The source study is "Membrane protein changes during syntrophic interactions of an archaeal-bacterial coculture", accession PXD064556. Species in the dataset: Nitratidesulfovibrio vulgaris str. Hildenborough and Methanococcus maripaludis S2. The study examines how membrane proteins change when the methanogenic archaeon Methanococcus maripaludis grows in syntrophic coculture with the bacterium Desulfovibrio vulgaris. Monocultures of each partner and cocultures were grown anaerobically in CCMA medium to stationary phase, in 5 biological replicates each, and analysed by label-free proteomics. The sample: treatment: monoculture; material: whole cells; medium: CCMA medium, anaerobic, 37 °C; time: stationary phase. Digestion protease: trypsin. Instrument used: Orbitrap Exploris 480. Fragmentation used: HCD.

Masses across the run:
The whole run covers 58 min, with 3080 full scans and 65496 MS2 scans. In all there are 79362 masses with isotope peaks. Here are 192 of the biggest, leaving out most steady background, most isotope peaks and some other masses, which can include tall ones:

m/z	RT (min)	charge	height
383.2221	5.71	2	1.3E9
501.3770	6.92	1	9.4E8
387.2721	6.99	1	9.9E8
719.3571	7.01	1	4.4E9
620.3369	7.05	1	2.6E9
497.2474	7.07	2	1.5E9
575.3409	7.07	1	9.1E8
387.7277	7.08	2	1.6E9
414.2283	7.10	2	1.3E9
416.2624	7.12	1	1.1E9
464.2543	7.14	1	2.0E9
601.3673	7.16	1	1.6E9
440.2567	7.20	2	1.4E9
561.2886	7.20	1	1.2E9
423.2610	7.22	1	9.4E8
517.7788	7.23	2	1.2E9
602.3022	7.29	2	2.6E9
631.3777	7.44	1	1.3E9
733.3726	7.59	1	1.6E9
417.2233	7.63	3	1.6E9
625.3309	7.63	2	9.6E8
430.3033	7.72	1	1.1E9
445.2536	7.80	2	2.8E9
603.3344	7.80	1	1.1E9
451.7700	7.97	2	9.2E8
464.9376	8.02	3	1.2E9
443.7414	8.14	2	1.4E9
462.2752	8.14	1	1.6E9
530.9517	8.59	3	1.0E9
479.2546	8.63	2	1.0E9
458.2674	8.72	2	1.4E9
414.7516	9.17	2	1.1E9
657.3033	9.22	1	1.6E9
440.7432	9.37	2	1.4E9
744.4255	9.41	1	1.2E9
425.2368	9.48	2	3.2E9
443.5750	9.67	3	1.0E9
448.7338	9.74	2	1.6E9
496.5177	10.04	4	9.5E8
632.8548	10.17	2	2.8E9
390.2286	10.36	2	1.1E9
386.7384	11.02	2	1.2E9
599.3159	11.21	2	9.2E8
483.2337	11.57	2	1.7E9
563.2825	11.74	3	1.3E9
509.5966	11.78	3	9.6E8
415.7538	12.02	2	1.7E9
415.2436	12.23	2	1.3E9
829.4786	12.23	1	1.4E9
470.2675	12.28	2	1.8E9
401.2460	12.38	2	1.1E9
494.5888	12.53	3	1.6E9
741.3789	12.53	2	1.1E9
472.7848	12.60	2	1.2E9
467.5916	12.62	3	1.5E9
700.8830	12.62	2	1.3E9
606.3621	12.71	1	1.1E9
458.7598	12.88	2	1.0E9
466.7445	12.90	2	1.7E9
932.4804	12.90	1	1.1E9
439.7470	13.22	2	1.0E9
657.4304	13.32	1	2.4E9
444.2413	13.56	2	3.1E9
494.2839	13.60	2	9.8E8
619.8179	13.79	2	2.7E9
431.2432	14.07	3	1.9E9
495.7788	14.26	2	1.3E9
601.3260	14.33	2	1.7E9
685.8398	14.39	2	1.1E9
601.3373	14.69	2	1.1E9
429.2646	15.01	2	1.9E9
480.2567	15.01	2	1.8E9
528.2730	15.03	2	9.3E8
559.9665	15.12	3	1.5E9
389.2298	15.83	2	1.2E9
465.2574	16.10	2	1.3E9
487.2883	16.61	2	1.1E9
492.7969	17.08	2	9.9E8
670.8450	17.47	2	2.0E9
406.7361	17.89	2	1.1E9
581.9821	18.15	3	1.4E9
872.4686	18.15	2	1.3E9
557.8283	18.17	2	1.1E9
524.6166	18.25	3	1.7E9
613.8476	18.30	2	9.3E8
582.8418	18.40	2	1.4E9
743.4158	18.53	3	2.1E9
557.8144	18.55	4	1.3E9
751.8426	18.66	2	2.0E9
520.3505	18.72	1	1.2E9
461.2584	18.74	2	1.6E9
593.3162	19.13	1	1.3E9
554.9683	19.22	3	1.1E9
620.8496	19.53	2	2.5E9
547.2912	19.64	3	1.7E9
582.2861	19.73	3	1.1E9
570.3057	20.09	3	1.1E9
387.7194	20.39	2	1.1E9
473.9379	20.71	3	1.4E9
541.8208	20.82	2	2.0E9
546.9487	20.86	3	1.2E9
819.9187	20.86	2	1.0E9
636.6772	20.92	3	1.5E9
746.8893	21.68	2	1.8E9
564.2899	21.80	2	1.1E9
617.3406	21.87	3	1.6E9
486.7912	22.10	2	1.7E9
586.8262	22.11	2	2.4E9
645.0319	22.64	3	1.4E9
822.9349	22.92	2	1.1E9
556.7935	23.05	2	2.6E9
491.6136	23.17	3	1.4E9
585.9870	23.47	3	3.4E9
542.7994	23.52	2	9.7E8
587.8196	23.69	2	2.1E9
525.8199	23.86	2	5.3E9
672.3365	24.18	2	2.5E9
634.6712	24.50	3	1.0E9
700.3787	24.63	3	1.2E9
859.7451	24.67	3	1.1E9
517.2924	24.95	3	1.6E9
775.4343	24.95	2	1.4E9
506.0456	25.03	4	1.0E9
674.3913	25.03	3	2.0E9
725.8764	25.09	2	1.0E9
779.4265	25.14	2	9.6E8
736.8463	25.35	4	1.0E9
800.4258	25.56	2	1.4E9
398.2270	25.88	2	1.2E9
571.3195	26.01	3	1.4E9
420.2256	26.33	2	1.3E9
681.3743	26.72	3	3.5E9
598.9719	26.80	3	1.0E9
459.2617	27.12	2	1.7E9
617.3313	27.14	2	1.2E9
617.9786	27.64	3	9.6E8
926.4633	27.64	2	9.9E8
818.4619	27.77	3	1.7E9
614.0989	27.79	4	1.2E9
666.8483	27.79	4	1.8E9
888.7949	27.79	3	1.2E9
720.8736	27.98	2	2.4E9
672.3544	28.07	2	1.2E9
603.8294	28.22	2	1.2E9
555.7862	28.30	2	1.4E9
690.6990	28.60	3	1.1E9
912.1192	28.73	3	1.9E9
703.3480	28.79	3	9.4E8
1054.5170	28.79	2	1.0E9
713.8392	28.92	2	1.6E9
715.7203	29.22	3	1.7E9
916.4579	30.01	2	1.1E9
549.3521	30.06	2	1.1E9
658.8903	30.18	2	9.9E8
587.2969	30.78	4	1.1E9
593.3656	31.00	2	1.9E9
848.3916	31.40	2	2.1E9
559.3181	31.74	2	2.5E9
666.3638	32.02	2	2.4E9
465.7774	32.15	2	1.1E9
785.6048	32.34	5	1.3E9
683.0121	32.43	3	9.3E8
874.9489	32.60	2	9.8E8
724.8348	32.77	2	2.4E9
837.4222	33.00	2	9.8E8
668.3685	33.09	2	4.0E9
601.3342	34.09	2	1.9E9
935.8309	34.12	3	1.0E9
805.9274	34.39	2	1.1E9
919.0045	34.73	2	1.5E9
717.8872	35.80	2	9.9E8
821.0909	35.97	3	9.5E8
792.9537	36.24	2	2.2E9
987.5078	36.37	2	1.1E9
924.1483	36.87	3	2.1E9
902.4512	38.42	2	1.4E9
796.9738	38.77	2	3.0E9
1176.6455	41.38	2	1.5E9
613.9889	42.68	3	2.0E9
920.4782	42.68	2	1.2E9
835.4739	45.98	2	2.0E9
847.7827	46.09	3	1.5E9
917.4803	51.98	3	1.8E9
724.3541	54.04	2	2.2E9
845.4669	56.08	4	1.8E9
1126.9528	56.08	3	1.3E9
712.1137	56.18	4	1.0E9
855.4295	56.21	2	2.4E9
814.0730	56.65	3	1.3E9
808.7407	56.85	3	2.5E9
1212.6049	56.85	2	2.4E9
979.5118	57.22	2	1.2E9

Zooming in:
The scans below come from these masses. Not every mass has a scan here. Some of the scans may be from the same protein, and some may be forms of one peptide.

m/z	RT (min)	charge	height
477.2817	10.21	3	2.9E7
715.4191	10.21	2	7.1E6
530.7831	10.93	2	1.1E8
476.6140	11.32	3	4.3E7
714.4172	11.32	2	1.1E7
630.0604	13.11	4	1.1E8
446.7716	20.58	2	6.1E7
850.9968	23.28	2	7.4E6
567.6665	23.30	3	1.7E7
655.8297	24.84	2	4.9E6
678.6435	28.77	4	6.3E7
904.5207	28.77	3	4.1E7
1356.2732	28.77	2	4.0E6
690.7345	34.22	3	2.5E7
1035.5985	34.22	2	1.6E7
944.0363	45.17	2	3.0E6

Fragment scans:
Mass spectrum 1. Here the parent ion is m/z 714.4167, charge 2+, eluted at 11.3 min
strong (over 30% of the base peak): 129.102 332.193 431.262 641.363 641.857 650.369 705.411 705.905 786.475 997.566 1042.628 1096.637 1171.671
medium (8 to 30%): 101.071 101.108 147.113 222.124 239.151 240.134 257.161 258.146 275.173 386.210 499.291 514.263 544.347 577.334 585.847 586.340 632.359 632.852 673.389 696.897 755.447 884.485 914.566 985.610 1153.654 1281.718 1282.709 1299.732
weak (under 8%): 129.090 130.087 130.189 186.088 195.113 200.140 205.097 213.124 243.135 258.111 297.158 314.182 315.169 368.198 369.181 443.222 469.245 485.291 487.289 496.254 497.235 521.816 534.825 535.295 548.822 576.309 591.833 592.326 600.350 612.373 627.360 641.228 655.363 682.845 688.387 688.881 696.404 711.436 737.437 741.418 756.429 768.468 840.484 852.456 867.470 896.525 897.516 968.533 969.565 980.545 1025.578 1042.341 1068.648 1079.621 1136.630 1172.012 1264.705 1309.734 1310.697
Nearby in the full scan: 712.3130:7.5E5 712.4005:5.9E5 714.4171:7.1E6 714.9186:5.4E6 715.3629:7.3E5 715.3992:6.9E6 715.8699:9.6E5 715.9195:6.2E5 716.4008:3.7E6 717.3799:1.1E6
Ions assigned:
- 101.071: Q immonium
- 101.108: a1
- 129.102: y1-H2O
- 130.087: y1-NH3
- 147.113: y1
- 186.088: int(GQ)
- 200.140: int(AK)
- 239.151: b2-H2O
- 240.134: b2-NH3
- 243.135: int(LE)
- 257.161: b2
- 258.111: int(QE)
- 258.146: y2-NH3
- 275.173: y2
- 314.182: y3-H2O
- 315.169: y3-NH3
- 332.193: y3
- 368.198: b3-H2O
- 369.181: b3-NH3
- 431.262: y4
- 443.222: b4
- 496.254: b5-H2O
- 497.235: b5-NH3
- 499.291: b9^2
- 514.263: b5
- 521.816: y10^2
- 544.347: y5
- 548.822: b10^2
- 577.334: b11^2
- 586.340: y11^2
- 632.359: b12-H2O^2
- 632.852: b12-NH3^2
- 641.363: b12^2
- 641.857: y12-NH3^2
- 650.369: y12^2
- 673.389: y6
- 705.411: prec-H2O^2
- 705.905: prec-NH3^2
- 737.437: b7-H2O
- 755.447: b7
- 768.468: y7-H2O
- 786.475: y7
- 884.485: b8
- 914.566: y8
- 980.545: b9-NH3
- 985.610: y9
- 997.566: b9
- 1042.628: y10
- 1068.648: a10
- 1079.621: b10-NH3
- 1096.637: b10
- 1136.630: b11-NH3
- 1153.654: b11
- 1171.671: y11
- 1281.718: b12
- 1282.709: y12-NH3
- 1299.732: y12
Best match: KQEGAKLEIVGQK - 99%

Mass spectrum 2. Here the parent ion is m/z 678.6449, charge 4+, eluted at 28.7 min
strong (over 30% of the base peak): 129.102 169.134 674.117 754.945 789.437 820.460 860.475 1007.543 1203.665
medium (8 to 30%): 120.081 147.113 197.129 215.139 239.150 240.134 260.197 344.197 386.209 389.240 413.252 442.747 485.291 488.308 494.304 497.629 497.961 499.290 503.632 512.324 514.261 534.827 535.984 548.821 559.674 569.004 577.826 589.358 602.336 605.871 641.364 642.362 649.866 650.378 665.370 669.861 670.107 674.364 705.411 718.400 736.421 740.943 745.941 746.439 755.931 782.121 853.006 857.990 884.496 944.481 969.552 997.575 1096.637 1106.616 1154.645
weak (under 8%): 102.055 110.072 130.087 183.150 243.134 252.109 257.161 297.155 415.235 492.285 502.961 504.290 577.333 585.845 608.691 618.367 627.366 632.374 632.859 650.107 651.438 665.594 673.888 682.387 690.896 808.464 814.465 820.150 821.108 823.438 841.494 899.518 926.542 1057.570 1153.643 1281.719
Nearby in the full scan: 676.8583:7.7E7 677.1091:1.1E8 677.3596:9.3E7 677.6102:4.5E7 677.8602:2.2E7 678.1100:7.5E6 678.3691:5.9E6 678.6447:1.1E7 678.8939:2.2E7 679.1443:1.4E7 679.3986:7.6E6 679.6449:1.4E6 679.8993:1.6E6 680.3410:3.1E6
Relative to scan 1, this peptide measures about 1283.73 Da heavier. The peaks in common include scan 1's b9, b9^2, b10, b10^2, b11^2, b12, b12^2 and y1.
Ions assigned:
- 102.055: E immonium
- 120.081: b2-H2O^2
- 129.102: y1-H2O
- 130.087: y1-NH3
- 147.113: y1
- 169.134: int(VP-CO)
- 197.129: int(VP)
- 215.139: int(LE-CO)
- 239.150: b2-H2O
- 240.134: b2-NH3
- 243.134: int(LE)
- 257.161: b2
- 260.197: y2
- 344.197: int(PVF)
- 386.209: b3
- 389.240: y3
- 413.252: int(VGQK)
- 415.235: int(PVFA)
- 442.747: b8^2
- 488.308: y4
- 499.290: b9^2
- 503.632: b14^3
- 514.261: b5
- 535.984: b15^3
- 548.821: b10^2
- 569.004: b16^3
- 577.333: b11^2
- 589.358: y5
- 602.336: y11^2
- 641.364: b12^2
- 642.362: b6
- 705.411: b13^2
- 718.400: y6
- 745.941: b14-H2O^2
- 746.439: b14-NH3^2
- 754.945: b14^2
- 789.437: y7
- 808.464: y15^2
- 853.006: b16^2
- 857.990: y16^2
- 860.475: y8
- 926.542: b17^2
- 997.575: b9
- 1007.543: y9
- 1096.637: b10
- 1106.616: y10
- 1203.665: y11
- 1281.719: b12
Best match: KQEGAKLEIVGQKVPVFAAETVEIK - 99%

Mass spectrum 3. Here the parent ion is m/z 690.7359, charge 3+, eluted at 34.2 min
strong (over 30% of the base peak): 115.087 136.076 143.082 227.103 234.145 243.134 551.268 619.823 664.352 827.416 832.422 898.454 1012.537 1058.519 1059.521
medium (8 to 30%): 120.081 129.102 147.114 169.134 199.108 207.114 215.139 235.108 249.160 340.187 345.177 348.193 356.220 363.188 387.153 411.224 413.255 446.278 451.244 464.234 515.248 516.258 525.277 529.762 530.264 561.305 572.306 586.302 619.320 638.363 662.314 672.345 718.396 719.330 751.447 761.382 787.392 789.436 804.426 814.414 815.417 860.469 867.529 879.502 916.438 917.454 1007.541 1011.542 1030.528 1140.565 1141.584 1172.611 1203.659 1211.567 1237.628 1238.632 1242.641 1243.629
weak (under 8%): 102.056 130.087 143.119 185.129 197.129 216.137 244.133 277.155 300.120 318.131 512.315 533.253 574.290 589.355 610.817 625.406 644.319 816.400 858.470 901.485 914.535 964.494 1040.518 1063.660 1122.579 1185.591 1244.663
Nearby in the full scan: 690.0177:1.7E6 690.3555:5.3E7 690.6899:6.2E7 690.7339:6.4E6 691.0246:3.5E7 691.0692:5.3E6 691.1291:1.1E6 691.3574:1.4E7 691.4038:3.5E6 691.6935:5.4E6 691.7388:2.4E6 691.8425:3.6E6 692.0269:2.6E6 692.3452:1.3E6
Against scan 2, the neutral mass is about 641.36 Da lighter. Recurring here: scan 2's y1, y5, y6, y7, y8, y9 and y11. Shifted by that mass: scan 2's b9 to 356.220 (b3 here).
Ions assigned:
- 102.056: E immonium
- 120.081: F immonium
- 129.102: y1-H2O
- 130.087: y1-NH3
- 147.114: y1
- 215.139: a2
- 243.134: b2
- 356.220: b3
- 512.315: b5
- 589.355: y5
- 718.396: y6
- 751.447: b7-NH3
- 789.436: y7
- 860.469: y8
- 867.529: b8
- 914.535: y17^2
- 1007.541: y9
- 1063.660: b10
- 1203.659: y11
Best match: LEIVGQKVPVFAAETVEIK - 90%
Likely co-fragmented peptide: AAEDKFGLPEIAYISTESK (3+, m/z 690.36): b2 143.082, y2 234.145, y3 363.188, b4 387.153, y4 464.234, b5 515.248, y5 551.268, b6 662.314, y6 664.352, y7 827.416, b8 832.422, y8 898.454, y9 1011.542, b10 1058.519, y11 1237.628, b12 1242.641

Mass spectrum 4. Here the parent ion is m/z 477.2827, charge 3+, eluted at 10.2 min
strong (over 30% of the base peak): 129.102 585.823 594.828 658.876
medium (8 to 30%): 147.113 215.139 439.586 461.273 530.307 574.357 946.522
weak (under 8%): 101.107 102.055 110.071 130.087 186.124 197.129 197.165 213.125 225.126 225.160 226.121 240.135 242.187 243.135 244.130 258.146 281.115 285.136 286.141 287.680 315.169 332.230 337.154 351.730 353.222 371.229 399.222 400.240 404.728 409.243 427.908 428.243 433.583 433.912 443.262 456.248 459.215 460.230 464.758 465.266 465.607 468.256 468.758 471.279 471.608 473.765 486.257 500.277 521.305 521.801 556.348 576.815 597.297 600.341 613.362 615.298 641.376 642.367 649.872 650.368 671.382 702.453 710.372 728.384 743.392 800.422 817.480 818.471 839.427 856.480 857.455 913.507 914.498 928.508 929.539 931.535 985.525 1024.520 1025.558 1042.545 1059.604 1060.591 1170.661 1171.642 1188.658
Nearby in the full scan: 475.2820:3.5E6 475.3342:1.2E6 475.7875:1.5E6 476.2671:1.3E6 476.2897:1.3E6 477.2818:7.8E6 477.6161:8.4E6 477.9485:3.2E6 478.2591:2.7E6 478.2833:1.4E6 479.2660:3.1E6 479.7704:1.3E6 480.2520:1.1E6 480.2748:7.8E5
Ions assigned:
- 101.107: K immonium
- 102.055: E immonium
- 129.102: y1-H2O
- 130.087: y1-NH3
- 147.113: y1
- 186.124: int(GK)
- 215.139: int(EI-CO)
- 225.126: int(EI-H2O)
- 225.160: b2-NH3
- 240.135: int(KE-H2O)
- 242.187: b2
- 243.135: int(EI)
- 244.130: int(DK)
- 258.146: int(KE)
- 287.680: y5^2
- 315.169: int(EGK)
- 332.230: y3
- 351.730: y6^2
- 353.222: b3-H2O
- 371.229: b3
- 400.240: y7-H2O^2
- 409.243: y7^2
- 439.586: y11^3
- 443.262: y4-H2O
- 461.273: y4
- 464.758: y8-H2O^2
- 471.279: prec-H2O^3
- 471.608: prec-NH3^3
- 473.765: y8^2
- 486.257: int(IEDK)
- 521.305: y9-H2O^2
- 530.307: y9^2
- 556.348: y5-H2O
- 574.357: y5
- 585.823: y10-H2O^2
- 594.828: y10^2
- 613.362: b5
- 642.367: b11^2
- 649.872: y11-H2O^2
- 650.368: y11-NH3^2
- 658.876: y11^2
- 702.453: y6
- 710.372: b6-H2O
- 728.384: b6
- 817.480: y7
- 856.480: b7
- 928.508: y8-H2O
- 946.522: y8
- 1059.604: y9
- 1188.658: y10
Best match: IKEIEDKIEGKK - 99%

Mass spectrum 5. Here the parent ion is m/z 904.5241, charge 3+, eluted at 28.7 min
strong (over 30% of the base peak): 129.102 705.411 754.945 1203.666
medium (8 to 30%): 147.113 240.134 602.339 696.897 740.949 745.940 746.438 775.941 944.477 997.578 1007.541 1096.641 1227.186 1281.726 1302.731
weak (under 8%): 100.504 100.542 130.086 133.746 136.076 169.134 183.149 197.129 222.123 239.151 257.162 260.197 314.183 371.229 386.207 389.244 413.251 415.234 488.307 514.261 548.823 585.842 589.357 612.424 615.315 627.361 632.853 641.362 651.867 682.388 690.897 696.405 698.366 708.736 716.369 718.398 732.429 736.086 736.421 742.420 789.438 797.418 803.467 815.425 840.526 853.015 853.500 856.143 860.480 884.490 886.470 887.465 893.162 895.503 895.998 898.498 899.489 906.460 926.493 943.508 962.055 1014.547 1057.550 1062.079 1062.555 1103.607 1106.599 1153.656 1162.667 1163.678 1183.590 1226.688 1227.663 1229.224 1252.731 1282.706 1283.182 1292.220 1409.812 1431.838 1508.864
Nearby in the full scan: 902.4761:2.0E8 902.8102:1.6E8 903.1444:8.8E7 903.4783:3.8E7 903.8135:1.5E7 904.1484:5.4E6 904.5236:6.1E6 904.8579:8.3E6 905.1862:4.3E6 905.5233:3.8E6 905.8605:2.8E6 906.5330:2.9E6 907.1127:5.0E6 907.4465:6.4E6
The same neutral mass as scan 2, at another charge and at about the same time. Shared peaks include scan 2's y5, y6, y7, y8, y9, y10, y11 and y11^2.
Ions assigned:
- 129.102: y1-H2O
- 130.086: y1-NH3
- 147.113: y1
- 169.134: int(VP-CO)
- 197.129: int(VP)
- 239.151: b2-H2O
- 240.134: b2-NH3
- 257.162: b2
- 260.197: y2
- 314.183: int(GQK)
- 371.229: y3-H2O
- 386.207: b3
- 389.244: y3
- 413.251: int(VGQK)
- 415.234: int(PVFA)
- 488.307: y4
- 514.261: b5
- 548.823: b10^2
- 589.357: y5
- 602.339: y11^2
- 615.315: int(PVFAAE)
- 632.853: b12-NH3^2
- 641.362: b12^2
- 651.867: y12^2
- 696.405: b13-H2O^2
- 696.897: b13-NH3^2
- 705.411: b13^2
- 718.398: y6
- 745.940: b14-H2O^2
- 746.438: b14-NH3^2
- 754.945: b14^2
- 789.438: y7
- 803.467: b15^2
- 853.015: b16^2
- 860.480: y8
- 884.490: b8
- 898.498: prec-H2O^3
- 962.055: b18^2
- 997.578: b9
- 1007.541: y9
- 1062.079: b20^2
- 1096.641: b10
- 1103.607: b21-H2O^2
- 1106.599: y10
- 1153.656: b11
- 1163.678: y22^2
- 1203.666: y11
- 1226.688: b23^2
- 1227.186: b23^2 isotope
- 1281.726: b12
- 1292.220: y24^2
- 1302.731: y12
- 1409.812: b13
- 1508.864: b14
Best match: KQEGAKLEIVGQKVPVFAAETVEIK - 99%

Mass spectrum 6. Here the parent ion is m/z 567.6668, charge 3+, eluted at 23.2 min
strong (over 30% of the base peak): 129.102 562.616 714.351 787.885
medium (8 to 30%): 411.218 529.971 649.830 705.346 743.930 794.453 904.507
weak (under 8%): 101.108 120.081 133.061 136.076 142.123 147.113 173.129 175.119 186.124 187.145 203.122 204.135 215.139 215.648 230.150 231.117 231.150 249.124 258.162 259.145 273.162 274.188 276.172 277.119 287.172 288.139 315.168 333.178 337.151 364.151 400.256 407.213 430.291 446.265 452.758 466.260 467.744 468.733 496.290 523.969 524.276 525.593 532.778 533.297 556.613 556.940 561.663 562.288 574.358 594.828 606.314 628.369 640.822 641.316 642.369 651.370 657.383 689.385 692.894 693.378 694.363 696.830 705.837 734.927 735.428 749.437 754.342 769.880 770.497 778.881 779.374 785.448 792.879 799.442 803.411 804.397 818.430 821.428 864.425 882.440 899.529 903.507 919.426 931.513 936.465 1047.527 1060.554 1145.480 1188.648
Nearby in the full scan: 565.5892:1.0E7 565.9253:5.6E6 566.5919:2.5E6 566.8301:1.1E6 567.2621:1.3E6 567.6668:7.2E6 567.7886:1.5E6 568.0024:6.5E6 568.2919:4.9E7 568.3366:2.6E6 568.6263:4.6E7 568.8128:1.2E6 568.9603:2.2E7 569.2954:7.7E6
Ions assigned:
- 101.108: K immonium
- 129.102: y1-H2O
- 147.113: y1
- 186.124: y2-H2O
- 187.145: a2
- 204.135: y2
- 215.139: b2
- 315.168: y3-H2O
- 333.178: y3
- 400.256: b4
- 446.265: y4
- 466.260: y8^2
- 496.290: y13^3
- 529.971: y14^3
- 561.663: prec-H2O^3
- 574.358: y5
- 594.828: y10^2
- 628.369: b11^2
- 642.369: y11-H2O^2
- 651.370: y11^2
- 689.385: y6
- 734.927: y13-H2O^2
- 735.428: y13-H2O^2 isotope
- 743.930: y13^2
- 749.437: b13^2
- 785.448: y14-H2O^2
- 794.453: y14^2
- 818.430: y7
- 931.513: y8
- 1060.554: y9
- 1188.648: y10
Best match: ITGKIKEIEDKIEGK - 99%

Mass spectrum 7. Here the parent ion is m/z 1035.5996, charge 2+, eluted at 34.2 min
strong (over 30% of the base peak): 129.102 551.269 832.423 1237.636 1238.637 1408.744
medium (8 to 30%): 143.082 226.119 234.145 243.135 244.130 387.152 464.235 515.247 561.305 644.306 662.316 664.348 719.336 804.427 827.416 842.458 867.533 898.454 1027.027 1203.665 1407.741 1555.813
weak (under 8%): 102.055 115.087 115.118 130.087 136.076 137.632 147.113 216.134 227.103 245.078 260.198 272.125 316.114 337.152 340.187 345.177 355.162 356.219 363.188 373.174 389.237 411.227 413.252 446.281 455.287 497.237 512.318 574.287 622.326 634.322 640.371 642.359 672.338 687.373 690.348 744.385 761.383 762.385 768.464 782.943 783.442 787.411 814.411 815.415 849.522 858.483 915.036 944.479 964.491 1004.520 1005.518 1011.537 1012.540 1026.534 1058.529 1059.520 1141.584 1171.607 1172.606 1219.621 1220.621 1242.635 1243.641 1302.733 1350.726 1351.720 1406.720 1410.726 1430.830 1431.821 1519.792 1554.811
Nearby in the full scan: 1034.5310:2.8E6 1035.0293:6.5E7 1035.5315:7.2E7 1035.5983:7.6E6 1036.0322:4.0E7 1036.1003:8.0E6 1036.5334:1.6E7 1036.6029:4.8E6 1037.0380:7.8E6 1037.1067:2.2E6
The same neutral mass as scan 3, in a different charge state and at about the same time. Recurring here: that scan's b2, b3, b8, y1 and y11.
Ions assigned:
- 102.055: E immonium
- 129.102: y1-H2O
- 130.087: y1-NH3
- 147.113: y1
- 243.135: b2
- 260.198: y2
- 356.219: b3
- 389.237: y3
- 455.287: b4
- 640.371: b6
- 768.464: b7
- 782.943: b15-H2O^2
- 783.442: b15-NH3^2
- 842.458: y8-H2O
- 849.522: b8-H2O
- 867.533: b8
- 1203.665: y11
- 1302.733: y12
- 1430.830: y13
- 1431.821: y13 isotope
Best match: LEIVGQKVPVFAAETVEIK - 90%
Likely co-fragmented peptide: AAEDKFGLPEIAYISTESK (2+, m/z 1035.03): b2 143.082, y2 234.145, b3 272.125, y3 363.188, b4 387.152, y4 464.235, b5 515.247, y5 551.269, b6 662.316, y6 664.348, b7 719.336, y7 827.416, b8 832.423, y8 898.454, y9 1011.537, b11 1171.607, y11 1237.636, b12 1242.635, y12 1350.726, y13 1407.741, y14 1554.811

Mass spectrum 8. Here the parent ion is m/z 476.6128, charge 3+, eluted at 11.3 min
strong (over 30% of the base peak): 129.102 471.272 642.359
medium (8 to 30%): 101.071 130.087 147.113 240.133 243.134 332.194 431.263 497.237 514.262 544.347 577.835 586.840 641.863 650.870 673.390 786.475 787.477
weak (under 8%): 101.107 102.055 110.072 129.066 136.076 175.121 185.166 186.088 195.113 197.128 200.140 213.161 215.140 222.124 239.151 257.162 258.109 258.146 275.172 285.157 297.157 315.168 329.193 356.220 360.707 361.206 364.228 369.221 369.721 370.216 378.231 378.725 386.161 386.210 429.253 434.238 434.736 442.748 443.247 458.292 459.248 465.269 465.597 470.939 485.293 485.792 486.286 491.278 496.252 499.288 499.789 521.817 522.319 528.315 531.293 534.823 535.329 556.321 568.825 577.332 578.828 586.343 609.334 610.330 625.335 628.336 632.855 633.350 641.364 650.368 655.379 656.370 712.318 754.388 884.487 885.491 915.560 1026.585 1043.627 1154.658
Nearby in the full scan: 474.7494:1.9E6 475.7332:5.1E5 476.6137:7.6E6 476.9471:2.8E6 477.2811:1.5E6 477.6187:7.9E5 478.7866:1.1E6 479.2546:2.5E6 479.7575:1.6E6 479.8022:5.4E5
The same neutral mass as scan 1, at another charge and at about the same time. Recurring here: scan 1's y3, y4, y5, y6, y7, y10^2, y11^2 and y12^2.
Ions assigned:
- 101.071: Q immonium
- 101.107: a1
- 102.055: E immonium
- 129.066: int(GA)
- 129.102: y1-H2O
- 130.087: y1-NH3
- 147.113: y1
- 185.166: int(IV-CO)
- 186.088: int(GQ)
- 200.140: int(AK)
- 213.161: int(IV)
- 215.140: int(LE-CO)
- 239.151: b2-H2O
- 240.133: b2-NH3
- 243.134: int(LE)
- 257.162: b2
- 258.109: int(QE)
- 258.146: y2-NH3
- 275.172: y2
- 285.157: int(VGQ)
- 315.168: y3-NH3
- 332.194: y3
- 356.220: int(LEI)
- 369.221: b7-H2O^2
- 431.263: y4
- 434.238: b8-NH3^2
- 434.736: b8-NH3^2 isotope
- 442.748: b8^2
- 470.939: prec-NH3^3
- 496.252: b5-H2O
- 497.237: b5-NH3
- 499.288: b9^2
- 514.262: b5
- 521.817: y10^2
- 544.347: y5
- 568.825: b11-NH3^2
- 577.332: b11^2
- 586.343: y11^2
- 625.335: b6-NH3
- 632.855: b12-NH3^2
- 641.364: b12^2
- 642.359: b6
- 650.368: y12^2
- 655.379: y6-H2O
- 673.390: y6
- 786.475: y7
- 884.487: b8
Best match: KQEGAKLEIVGQK - 99%

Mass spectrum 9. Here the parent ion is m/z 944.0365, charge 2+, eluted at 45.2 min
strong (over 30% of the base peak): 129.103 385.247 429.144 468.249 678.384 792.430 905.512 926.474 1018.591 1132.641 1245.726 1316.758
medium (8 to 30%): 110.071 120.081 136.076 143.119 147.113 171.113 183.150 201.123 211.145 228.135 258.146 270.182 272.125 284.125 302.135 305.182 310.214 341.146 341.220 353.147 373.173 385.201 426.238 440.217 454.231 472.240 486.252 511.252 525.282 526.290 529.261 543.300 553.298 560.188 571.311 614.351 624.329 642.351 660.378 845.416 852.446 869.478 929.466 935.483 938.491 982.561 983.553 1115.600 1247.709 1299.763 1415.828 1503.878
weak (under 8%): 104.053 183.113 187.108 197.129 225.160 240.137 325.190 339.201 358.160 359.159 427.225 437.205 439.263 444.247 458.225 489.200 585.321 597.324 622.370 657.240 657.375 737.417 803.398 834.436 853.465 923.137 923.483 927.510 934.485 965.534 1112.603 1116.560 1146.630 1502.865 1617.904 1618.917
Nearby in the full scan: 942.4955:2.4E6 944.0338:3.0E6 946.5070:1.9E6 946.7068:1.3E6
Ions assigned:
- 129.103: y1-H2O
- 136.076: Y immonium
- 143.119: a2
- 147.113: y1
- 171.113: b2
- 183.150: int(PI-CO)
- 187.108: int(SV)
- 211.145: int(PI)
- 228.135: int(LN)
- 240.137: int(SVA-H2O)
- 258.146: int(SVA)
- 270.182: b3
- 272.125: int(GVD)
- 284.125: int(VDS-H2O)
- 302.135: int(VDS)
- 305.182: y3
- 325.190: int(LNP)
- 341.220: int(LNL)
- 359.159: int(GVDS)
- 373.173: int(DSVA)
- 444.247: a5
- 454.231: b5-H2O
- 468.249: y4
- 472.240: b5
- 553.298: b6-H2O
- 571.311: b6
- 614.351: a7
- 624.329: b7-H2O
- 642.351: b7
- 660.378: y6-H2O
- 678.384: y6
- 737.417: b8-H2O
- 792.430: y7
- 852.446: b9-NH3
- 869.478: b9
- 905.512: y8
- 965.534: b10-NH3
- 982.561: b10
- 1018.591: y9
- 1115.600: y10-NH3
- 1132.641: y10
- 1245.726: y11
- 1316.758: y12
- 1415.828: y13
- 1502.865: y14
- 1503.878: y14 isotope
- 1617.904: y15
- 1618.917: y15 isotope
Best match: LGVDSVALNLLNPIYGTK - 99%

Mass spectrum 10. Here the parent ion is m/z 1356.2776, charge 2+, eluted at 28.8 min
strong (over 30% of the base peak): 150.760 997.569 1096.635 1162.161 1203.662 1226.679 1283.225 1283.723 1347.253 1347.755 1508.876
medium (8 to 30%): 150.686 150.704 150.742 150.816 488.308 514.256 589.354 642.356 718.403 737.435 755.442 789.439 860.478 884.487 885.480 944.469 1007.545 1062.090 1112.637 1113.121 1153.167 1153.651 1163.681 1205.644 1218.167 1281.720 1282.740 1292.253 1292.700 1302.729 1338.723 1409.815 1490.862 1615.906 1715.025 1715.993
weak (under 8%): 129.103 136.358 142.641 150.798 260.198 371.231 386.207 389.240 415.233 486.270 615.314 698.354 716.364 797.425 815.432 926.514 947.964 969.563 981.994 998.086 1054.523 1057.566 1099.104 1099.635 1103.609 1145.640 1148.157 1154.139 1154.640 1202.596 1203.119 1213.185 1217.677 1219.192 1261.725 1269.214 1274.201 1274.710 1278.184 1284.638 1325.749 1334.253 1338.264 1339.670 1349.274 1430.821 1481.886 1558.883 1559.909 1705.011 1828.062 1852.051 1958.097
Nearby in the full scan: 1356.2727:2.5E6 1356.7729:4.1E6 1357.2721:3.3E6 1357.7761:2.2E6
Same neutral mass as scan 5, at another charge and at about the same time. The peaks in common include scan 5's y5, y6, y7, y8, y9, y11, y12 and y22^2.
Ions assigned:
- 129.103: y1-H2O
- 260.198: y2
- 371.231: y3-H2O
- 386.207: b3
- 389.240: y3
- 415.233: int(PVFA)
- 486.270: a5
- 488.308: y4
- 514.256: b5
- 589.354: y5
- 615.314: int(PVFAAE)
- 642.356: b6
- 718.403: y6
- 737.435: b7-H2O
- 755.442: b7
- 789.439: y7
- 860.478: y8
- 884.487: b8
- 997.569: b9
- 1007.545: y9
- 1062.090: b20^2
- 1096.635: b10
- 1099.635: y20^2
- 1103.609: b21-H2O^2
- 1112.637: b21^2
- 1153.167: b22-H2O^2
- 1153.651: b11
- 1162.161: b22^2
- 1163.681: y22^2
- 1203.662: y11
- 1217.677: b23-H2O^2
- 1218.167: b23-NH3^2
- 1219.192: y23-H2O^2
- 1226.679: b23^2
- 1274.201: b24-H2O^2
- 1274.710: b24-NH3^2
- 1281.720: b12
- 1283.225: b24^2
- 1283.723: y24-NH3^2
- 1302.729: y12
- 1347.253: prec-H2O^2
- 1347.755: prec-NH3^2
- 1409.815: b13
- 1430.821: y13
- 1490.862: b14-H2O
- 1508.876: b14
- 1558.883: y14
- 1615.906: y15
- 1705.011: b16
- 1828.062: y17
- 1852.051: b17
Best match: KQEGAKLEIVGQKVPVFAAETVEIK - 99%

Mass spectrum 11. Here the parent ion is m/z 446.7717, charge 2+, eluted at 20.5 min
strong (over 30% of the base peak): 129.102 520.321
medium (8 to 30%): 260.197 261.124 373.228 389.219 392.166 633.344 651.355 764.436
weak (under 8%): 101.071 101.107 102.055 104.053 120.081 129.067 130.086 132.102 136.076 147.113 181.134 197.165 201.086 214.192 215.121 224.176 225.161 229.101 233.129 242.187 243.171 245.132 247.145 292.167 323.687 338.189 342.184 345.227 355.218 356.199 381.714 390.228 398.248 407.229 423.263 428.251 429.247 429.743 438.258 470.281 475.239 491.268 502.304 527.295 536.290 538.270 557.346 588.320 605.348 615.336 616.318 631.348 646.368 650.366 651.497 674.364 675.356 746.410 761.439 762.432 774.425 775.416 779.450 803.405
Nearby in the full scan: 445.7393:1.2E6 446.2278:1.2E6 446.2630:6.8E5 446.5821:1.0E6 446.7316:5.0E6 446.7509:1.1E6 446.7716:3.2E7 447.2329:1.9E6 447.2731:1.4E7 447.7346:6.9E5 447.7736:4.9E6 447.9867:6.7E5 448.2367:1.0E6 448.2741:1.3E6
Ions assigned:
- 101.107: a1
- 120.081: F immonium
- 129.102: y1-H2O
- 130.086: y1-NH3
- 147.113: y1
- 214.192: a2
- 224.176: b2-H2O
- 225.161: b2-NH3
- 242.187: b2
- 390.228: y3
- 438.258: prec-NH3^2
- 633.344: y5-H2O
- 651.355: y5
- 746.410: b6
- 764.436: y6
Best match: KLFNKDK - 35%

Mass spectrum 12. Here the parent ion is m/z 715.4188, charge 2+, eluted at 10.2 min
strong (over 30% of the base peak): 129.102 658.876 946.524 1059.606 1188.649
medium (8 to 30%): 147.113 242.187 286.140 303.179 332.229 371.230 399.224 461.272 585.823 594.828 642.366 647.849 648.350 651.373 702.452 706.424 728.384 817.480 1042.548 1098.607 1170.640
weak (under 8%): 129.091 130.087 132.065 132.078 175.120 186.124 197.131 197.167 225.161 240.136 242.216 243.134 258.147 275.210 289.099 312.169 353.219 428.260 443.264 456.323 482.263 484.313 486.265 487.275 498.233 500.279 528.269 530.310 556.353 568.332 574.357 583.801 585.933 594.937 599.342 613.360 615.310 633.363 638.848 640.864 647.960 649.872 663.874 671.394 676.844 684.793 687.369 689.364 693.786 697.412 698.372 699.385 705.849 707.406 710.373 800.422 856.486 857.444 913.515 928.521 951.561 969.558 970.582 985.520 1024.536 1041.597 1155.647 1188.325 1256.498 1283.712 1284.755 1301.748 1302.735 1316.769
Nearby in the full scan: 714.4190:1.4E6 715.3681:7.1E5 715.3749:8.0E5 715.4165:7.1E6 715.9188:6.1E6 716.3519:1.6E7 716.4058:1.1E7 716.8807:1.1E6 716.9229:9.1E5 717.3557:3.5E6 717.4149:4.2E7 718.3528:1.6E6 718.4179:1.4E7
Same neutral mass as scan 4, at another charge and at about the same time. The peaks in common include scan 4's y6, y7, y8, y9, y9^2, y10, y10^2 and y11^2.
Ions assigned:
- 129.102: y1-H2O
- 130.087: y1-NH3
- 147.113: y1
- 186.124: int(GK)
- 225.161: b2-NH3
- 240.136: int(KE-H2O)
- 242.187: b2
- 243.134: int(EI)
- 258.147: int(KE)
- 275.210: y2
- 332.229: y3
- 353.219: b3-H2O
- 371.230: b3
- 443.264: y4-H2O
- 456.323: a4
- 461.272: y4
- 484.313: b4
- 530.310: y9^2
- 574.357: y5
- 585.823: y10-H2O^2
- 594.828: y10^2
- 613.360: b5
- 633.363: b11-H2O^2
- 642.366: b11^2
- 649.872: y11-H2O^2
- 658.876: y11^2
- 702.452: y6
- 710.373: b6-H2O
- 728.384: b6
- 817.480: y7
- 856.486: b7
- 946.524: y8
- 951.561: b8-H2O
- 969.558: b8
- 1041.597: y9-H2O
- 1059.606: y9
- 1098.607: b9
- 1170.640: y10-H2O
- 1188.649: y10
- 1283.712: b11
Best match: IKEIEDKIEGKK - 99%

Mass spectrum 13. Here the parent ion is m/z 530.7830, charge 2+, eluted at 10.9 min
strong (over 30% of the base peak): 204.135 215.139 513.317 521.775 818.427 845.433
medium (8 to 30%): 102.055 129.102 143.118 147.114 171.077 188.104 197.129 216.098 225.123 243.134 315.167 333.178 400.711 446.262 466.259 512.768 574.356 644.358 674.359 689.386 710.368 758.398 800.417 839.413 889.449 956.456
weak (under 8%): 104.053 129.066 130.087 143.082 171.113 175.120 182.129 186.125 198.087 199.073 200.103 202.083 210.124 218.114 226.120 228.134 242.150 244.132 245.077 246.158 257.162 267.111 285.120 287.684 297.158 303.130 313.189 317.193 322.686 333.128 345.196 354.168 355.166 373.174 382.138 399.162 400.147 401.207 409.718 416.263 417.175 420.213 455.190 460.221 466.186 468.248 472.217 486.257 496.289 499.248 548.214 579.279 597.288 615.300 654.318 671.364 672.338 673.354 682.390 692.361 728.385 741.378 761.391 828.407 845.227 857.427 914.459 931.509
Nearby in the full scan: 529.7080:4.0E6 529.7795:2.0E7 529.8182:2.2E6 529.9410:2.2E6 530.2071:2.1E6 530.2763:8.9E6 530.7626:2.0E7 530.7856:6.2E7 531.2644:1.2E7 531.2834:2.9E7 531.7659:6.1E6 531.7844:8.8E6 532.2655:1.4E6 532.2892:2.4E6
Against scan 12, this peptide measures about 369.27 Da lighter. Recurring here: scan 12's y1. Moved by the same mass: scan 12's b11 to 914.459 (b8 here), y6 to 333.178 (y3 here).
Ions assigned:
- 102.055: a1
- 129.102: y1-H2O
- 130.087: y1-NH3
- 147.114: y1
- 186.125: y2-H2O
- 204.135: y2
- 215.139: a2
- 225.123: b2-H2O
- 243.134: b2
- 244.132: int(DK)
- 245.077: int(ED)
- 287.684: y5^2
- 315.167: y3-H2O
- 333.178: y3
- 345.196: y6^2
- 354.168: b3-H2O
- 373.174: int(EDK)
- 400.711: y7-H2O^2
- 401.207: y7-NH3^2
- 409.718: y7^2
- 420.213: b7-H2O^2
- 446.262: y4
- 466.259: y8^2
- 486.257: int(IEDK)
- 521.775: prec-H2O^2
- 574.356: y5
- 597.288: b5-H2O
- 615.300: b5
- 671.364: y6-H2O
- 689.386: y6
- 710.368: b6-H2O
- 728.385: b6
- 800.417: y7-H2O
- 818.427: y7
- 839.413: b7-H2O
- 857.427: b7
- 914.459: b8
- 931.509: y8
Best match: EIEDKIEGK - 99%

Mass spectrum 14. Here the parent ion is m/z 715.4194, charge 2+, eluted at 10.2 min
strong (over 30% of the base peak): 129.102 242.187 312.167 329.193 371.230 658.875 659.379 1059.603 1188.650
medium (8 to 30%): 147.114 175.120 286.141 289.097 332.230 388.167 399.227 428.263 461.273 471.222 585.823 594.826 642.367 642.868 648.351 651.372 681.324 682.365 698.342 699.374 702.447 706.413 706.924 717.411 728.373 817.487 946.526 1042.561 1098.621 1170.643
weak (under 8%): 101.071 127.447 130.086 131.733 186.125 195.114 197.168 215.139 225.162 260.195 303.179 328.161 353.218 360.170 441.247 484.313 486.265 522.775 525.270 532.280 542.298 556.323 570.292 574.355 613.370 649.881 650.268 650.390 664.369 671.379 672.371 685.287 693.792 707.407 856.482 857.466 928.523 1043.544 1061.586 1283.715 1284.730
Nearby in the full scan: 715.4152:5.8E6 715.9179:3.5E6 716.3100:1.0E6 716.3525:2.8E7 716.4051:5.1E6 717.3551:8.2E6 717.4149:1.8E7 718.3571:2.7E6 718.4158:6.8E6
Same precursor as scan 12 and at about the same time. The peaks in common include scan 12's y5, y6, y7, y8, y9, y10, y10^2 and y11^2.
Ions assigned:
- 129.102: y1-H2O
- 130.086: y1-NH3
- 147.114: y1
- 225.162: b2-NH3
- 242.187: b2
- 332.230: y3
- 353.218: b3-H2O
- 371.230: b3
- 461.273: y4
- 484.313: b4
- 574.355: y5
- 585.823: y10-H2O^2
- 594.826: y10^2
- 642.367: b11^2
- 649.881: y11-H2O^2
- 658.875: y11^2
- 659.379: y11^2 isotope
- 702.447: y6
- 706.413: prec-H2O^2
- 728.373: b6
- 817.487: y7
- 856.482: b7
- 928.523: y8-H2O
- 946.526: y8
- 1042.561: y9-NH3
- 1059.603: y9
- 1098.621: b9
- 1170.643: y10-H2O
- 1188.650: y10
- 1283.715: b11
Best match: IKEIEDKIEGKK - 99%

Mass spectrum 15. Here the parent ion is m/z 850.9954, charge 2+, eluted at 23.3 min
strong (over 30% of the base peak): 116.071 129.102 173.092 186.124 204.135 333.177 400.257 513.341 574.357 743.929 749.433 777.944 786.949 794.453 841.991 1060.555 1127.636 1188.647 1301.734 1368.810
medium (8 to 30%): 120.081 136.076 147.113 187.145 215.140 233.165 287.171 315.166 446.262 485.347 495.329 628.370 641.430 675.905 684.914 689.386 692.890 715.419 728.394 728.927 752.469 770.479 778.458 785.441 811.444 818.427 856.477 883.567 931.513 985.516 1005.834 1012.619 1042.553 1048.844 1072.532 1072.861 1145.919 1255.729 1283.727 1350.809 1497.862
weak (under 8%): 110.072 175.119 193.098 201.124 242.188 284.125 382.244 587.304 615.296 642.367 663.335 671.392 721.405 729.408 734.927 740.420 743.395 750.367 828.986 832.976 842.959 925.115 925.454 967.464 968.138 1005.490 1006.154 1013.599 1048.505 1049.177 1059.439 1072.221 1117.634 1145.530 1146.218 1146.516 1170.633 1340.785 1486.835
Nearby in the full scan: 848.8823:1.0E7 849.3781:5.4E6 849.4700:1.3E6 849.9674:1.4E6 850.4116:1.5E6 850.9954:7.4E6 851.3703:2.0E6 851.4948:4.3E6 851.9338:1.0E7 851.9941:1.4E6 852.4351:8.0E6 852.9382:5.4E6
Same neutral mass as scan 6, in a different charge state and at about the same time. Recurring here: that scan's y5, y6, y7, y8, y9, y10, y13^2 and y14^2.
Ions assigned:
- 129.102: y1-H2O
- 147.113: y1
- 186.124: y2-H2O
- 187.145: a2
- 204.135: y2
- 215.140: b2
- 242.188: int(KI)
- 287.171: int(TGK)
- 315.166: y3-H2O
- 333.177: y3
- 382.244: b4-H2O
- 400.257: b4
- 446.262: y4
- 485.347: a5
- 495.329: b5-H2O
- 513.341: b5
- 574.357: y5
- 628.370: b11^2
- 641.430: b6
- 642.367: y11-H2O^2
- 675.905: b12-H2O^2
- 684.914: b12^2
- 689.386: y6
- 715.419: y12^2
- 734.927: y13-H2O^2
- 740.420: b13-H2O^2
- 743.929: y13^2
- 749.433: b13^2
- 752.469: b7-H2O
- 770.479: b7
- 777.944: b14^2
- 785.441: y14-H2O^2
- 794.453: y14^2
- 818.427: y7
- 841.991: prec-H2O^2
- 883.567: b8
- 931.513: y8
- 1042.553: y9-H2O
- 1060.555: y9
- 1127.636: b10
- 1170.633: y10-H2O
- 1188.647: y10
- 1255.729: b11
- 1283.727: y11-H2O
- 1301.734: y11
- 1350.809: b12-H2O
- 1368.810: b12
- 1497.862: b13
Best match: ITGKIKEIEDKIEGK - 99%

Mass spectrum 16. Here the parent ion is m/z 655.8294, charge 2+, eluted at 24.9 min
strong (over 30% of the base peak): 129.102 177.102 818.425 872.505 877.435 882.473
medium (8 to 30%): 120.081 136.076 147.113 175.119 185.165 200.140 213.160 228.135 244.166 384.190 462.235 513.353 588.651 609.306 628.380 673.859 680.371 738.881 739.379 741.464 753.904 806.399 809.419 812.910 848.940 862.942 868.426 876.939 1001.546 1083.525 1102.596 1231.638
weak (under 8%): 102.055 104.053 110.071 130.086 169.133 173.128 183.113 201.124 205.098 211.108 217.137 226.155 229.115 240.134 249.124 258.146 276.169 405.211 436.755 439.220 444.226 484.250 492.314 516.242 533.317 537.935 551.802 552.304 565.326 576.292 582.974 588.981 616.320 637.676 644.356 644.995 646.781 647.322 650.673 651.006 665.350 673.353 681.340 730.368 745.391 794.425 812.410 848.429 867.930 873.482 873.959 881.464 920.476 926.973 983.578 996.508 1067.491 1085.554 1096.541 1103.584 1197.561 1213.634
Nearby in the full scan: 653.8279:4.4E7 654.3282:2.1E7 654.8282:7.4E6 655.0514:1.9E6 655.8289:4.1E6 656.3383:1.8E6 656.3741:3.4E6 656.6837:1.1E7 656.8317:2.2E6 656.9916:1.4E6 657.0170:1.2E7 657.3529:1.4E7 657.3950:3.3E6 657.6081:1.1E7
Ions assigned:
- 102.055: E immonium
- 129.102: y1-H2O
- 130.086: y1-NH3
- 136.076: Y immonium
- 147.113: y1
- 200.140: a2
- 211.108: b2-NH3
- 228.135: b2
- 258.146: y2-H2O
- 439.220: y3
- 552.304: y4
- 647.322: prec-NH3^2
- 681.340: y5
- 794.425: y6
- 881.464: y7
- 1083.525: y9
- 1197.561: y10
Best match: LNSDSLEIYEK - 90%
Likely co-fragmented peptide: GFKEFKETEMIDRLPK (3+, m/z 656.68): b2 205.098, y2 244.166, b4 462.235, y4 513.353, b5 609.306, y5 628.380, y6 741.464, y7 872.505, y8 1001.546, y9 1102.596, y10 1231.638

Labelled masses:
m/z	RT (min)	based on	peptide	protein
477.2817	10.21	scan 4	IKEIEDKIEGKK	DUF22 domain-containing protein (Q6LYE4)
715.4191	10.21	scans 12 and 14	IKEIEDKIEGKK	DUF22 domain-containing protein (Q6LYE4)
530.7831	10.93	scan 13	EIEDKIEGK	DUF22 domain-containing protein (Q6LYE4)
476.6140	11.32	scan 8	KQEGAKLEIVGQK	DUF22 domain-containing protein (Q6LYE4)
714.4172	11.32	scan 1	KQEGAKLEIVGQK	DUF22 domain-containing protein (Q6LYE4)
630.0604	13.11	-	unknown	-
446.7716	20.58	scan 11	KLFNKDK (only a guess)	bioB, if the peptide is right
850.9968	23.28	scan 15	ITGKIKEIEDKIEGK	DUF22 domain-containing protein (Q6LYE4)
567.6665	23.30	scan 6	ITGKIKEIEDKIEGK	DUF22 domain-containing protein (Q6LYE4)
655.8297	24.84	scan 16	LNSDSLEIYEK	bioB
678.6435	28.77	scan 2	KQEGAKLEIVGQKVPVFAAETVEIK	DUF22 domain-containing protein (Q6LYE4)
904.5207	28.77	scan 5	KQEGAKLEIVGQKVPVFAAETVEIK	DUF22 domain-containing protein (Q6LYE4)
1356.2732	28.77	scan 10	KQEGAKLEIVGQKVPVFAAETVEIK	DUF22 domain-containing protein (Q6LYE4)
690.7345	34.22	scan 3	LEIVGQKVPVFAAETVEIK	DUF22 domain-containing protein (Q6LYE4)
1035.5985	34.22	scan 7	LEIVGQKVPVFAAETVEIK	DUF22 domain-containing protein (Q6LYE4)
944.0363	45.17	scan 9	LGVDSVALNLLNPIYGTK	bioB

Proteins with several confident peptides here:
- Scans 1, 2, 3, 4, 5, 6, 7, 8, 10, 12, 13, 14 and 15: 6 peptides of DUF22 domain-containing protein (MMP1047, Q6LYE4). These scans cover residues 4-43 of its 121 residues.
- Scans 9 and 16: 2 peptides of Biotin synthase (bioB, A0A8T3VW71). These scans cover residues 6-16 and 225-242 of its 327 residues. Scan 11 may belong here too.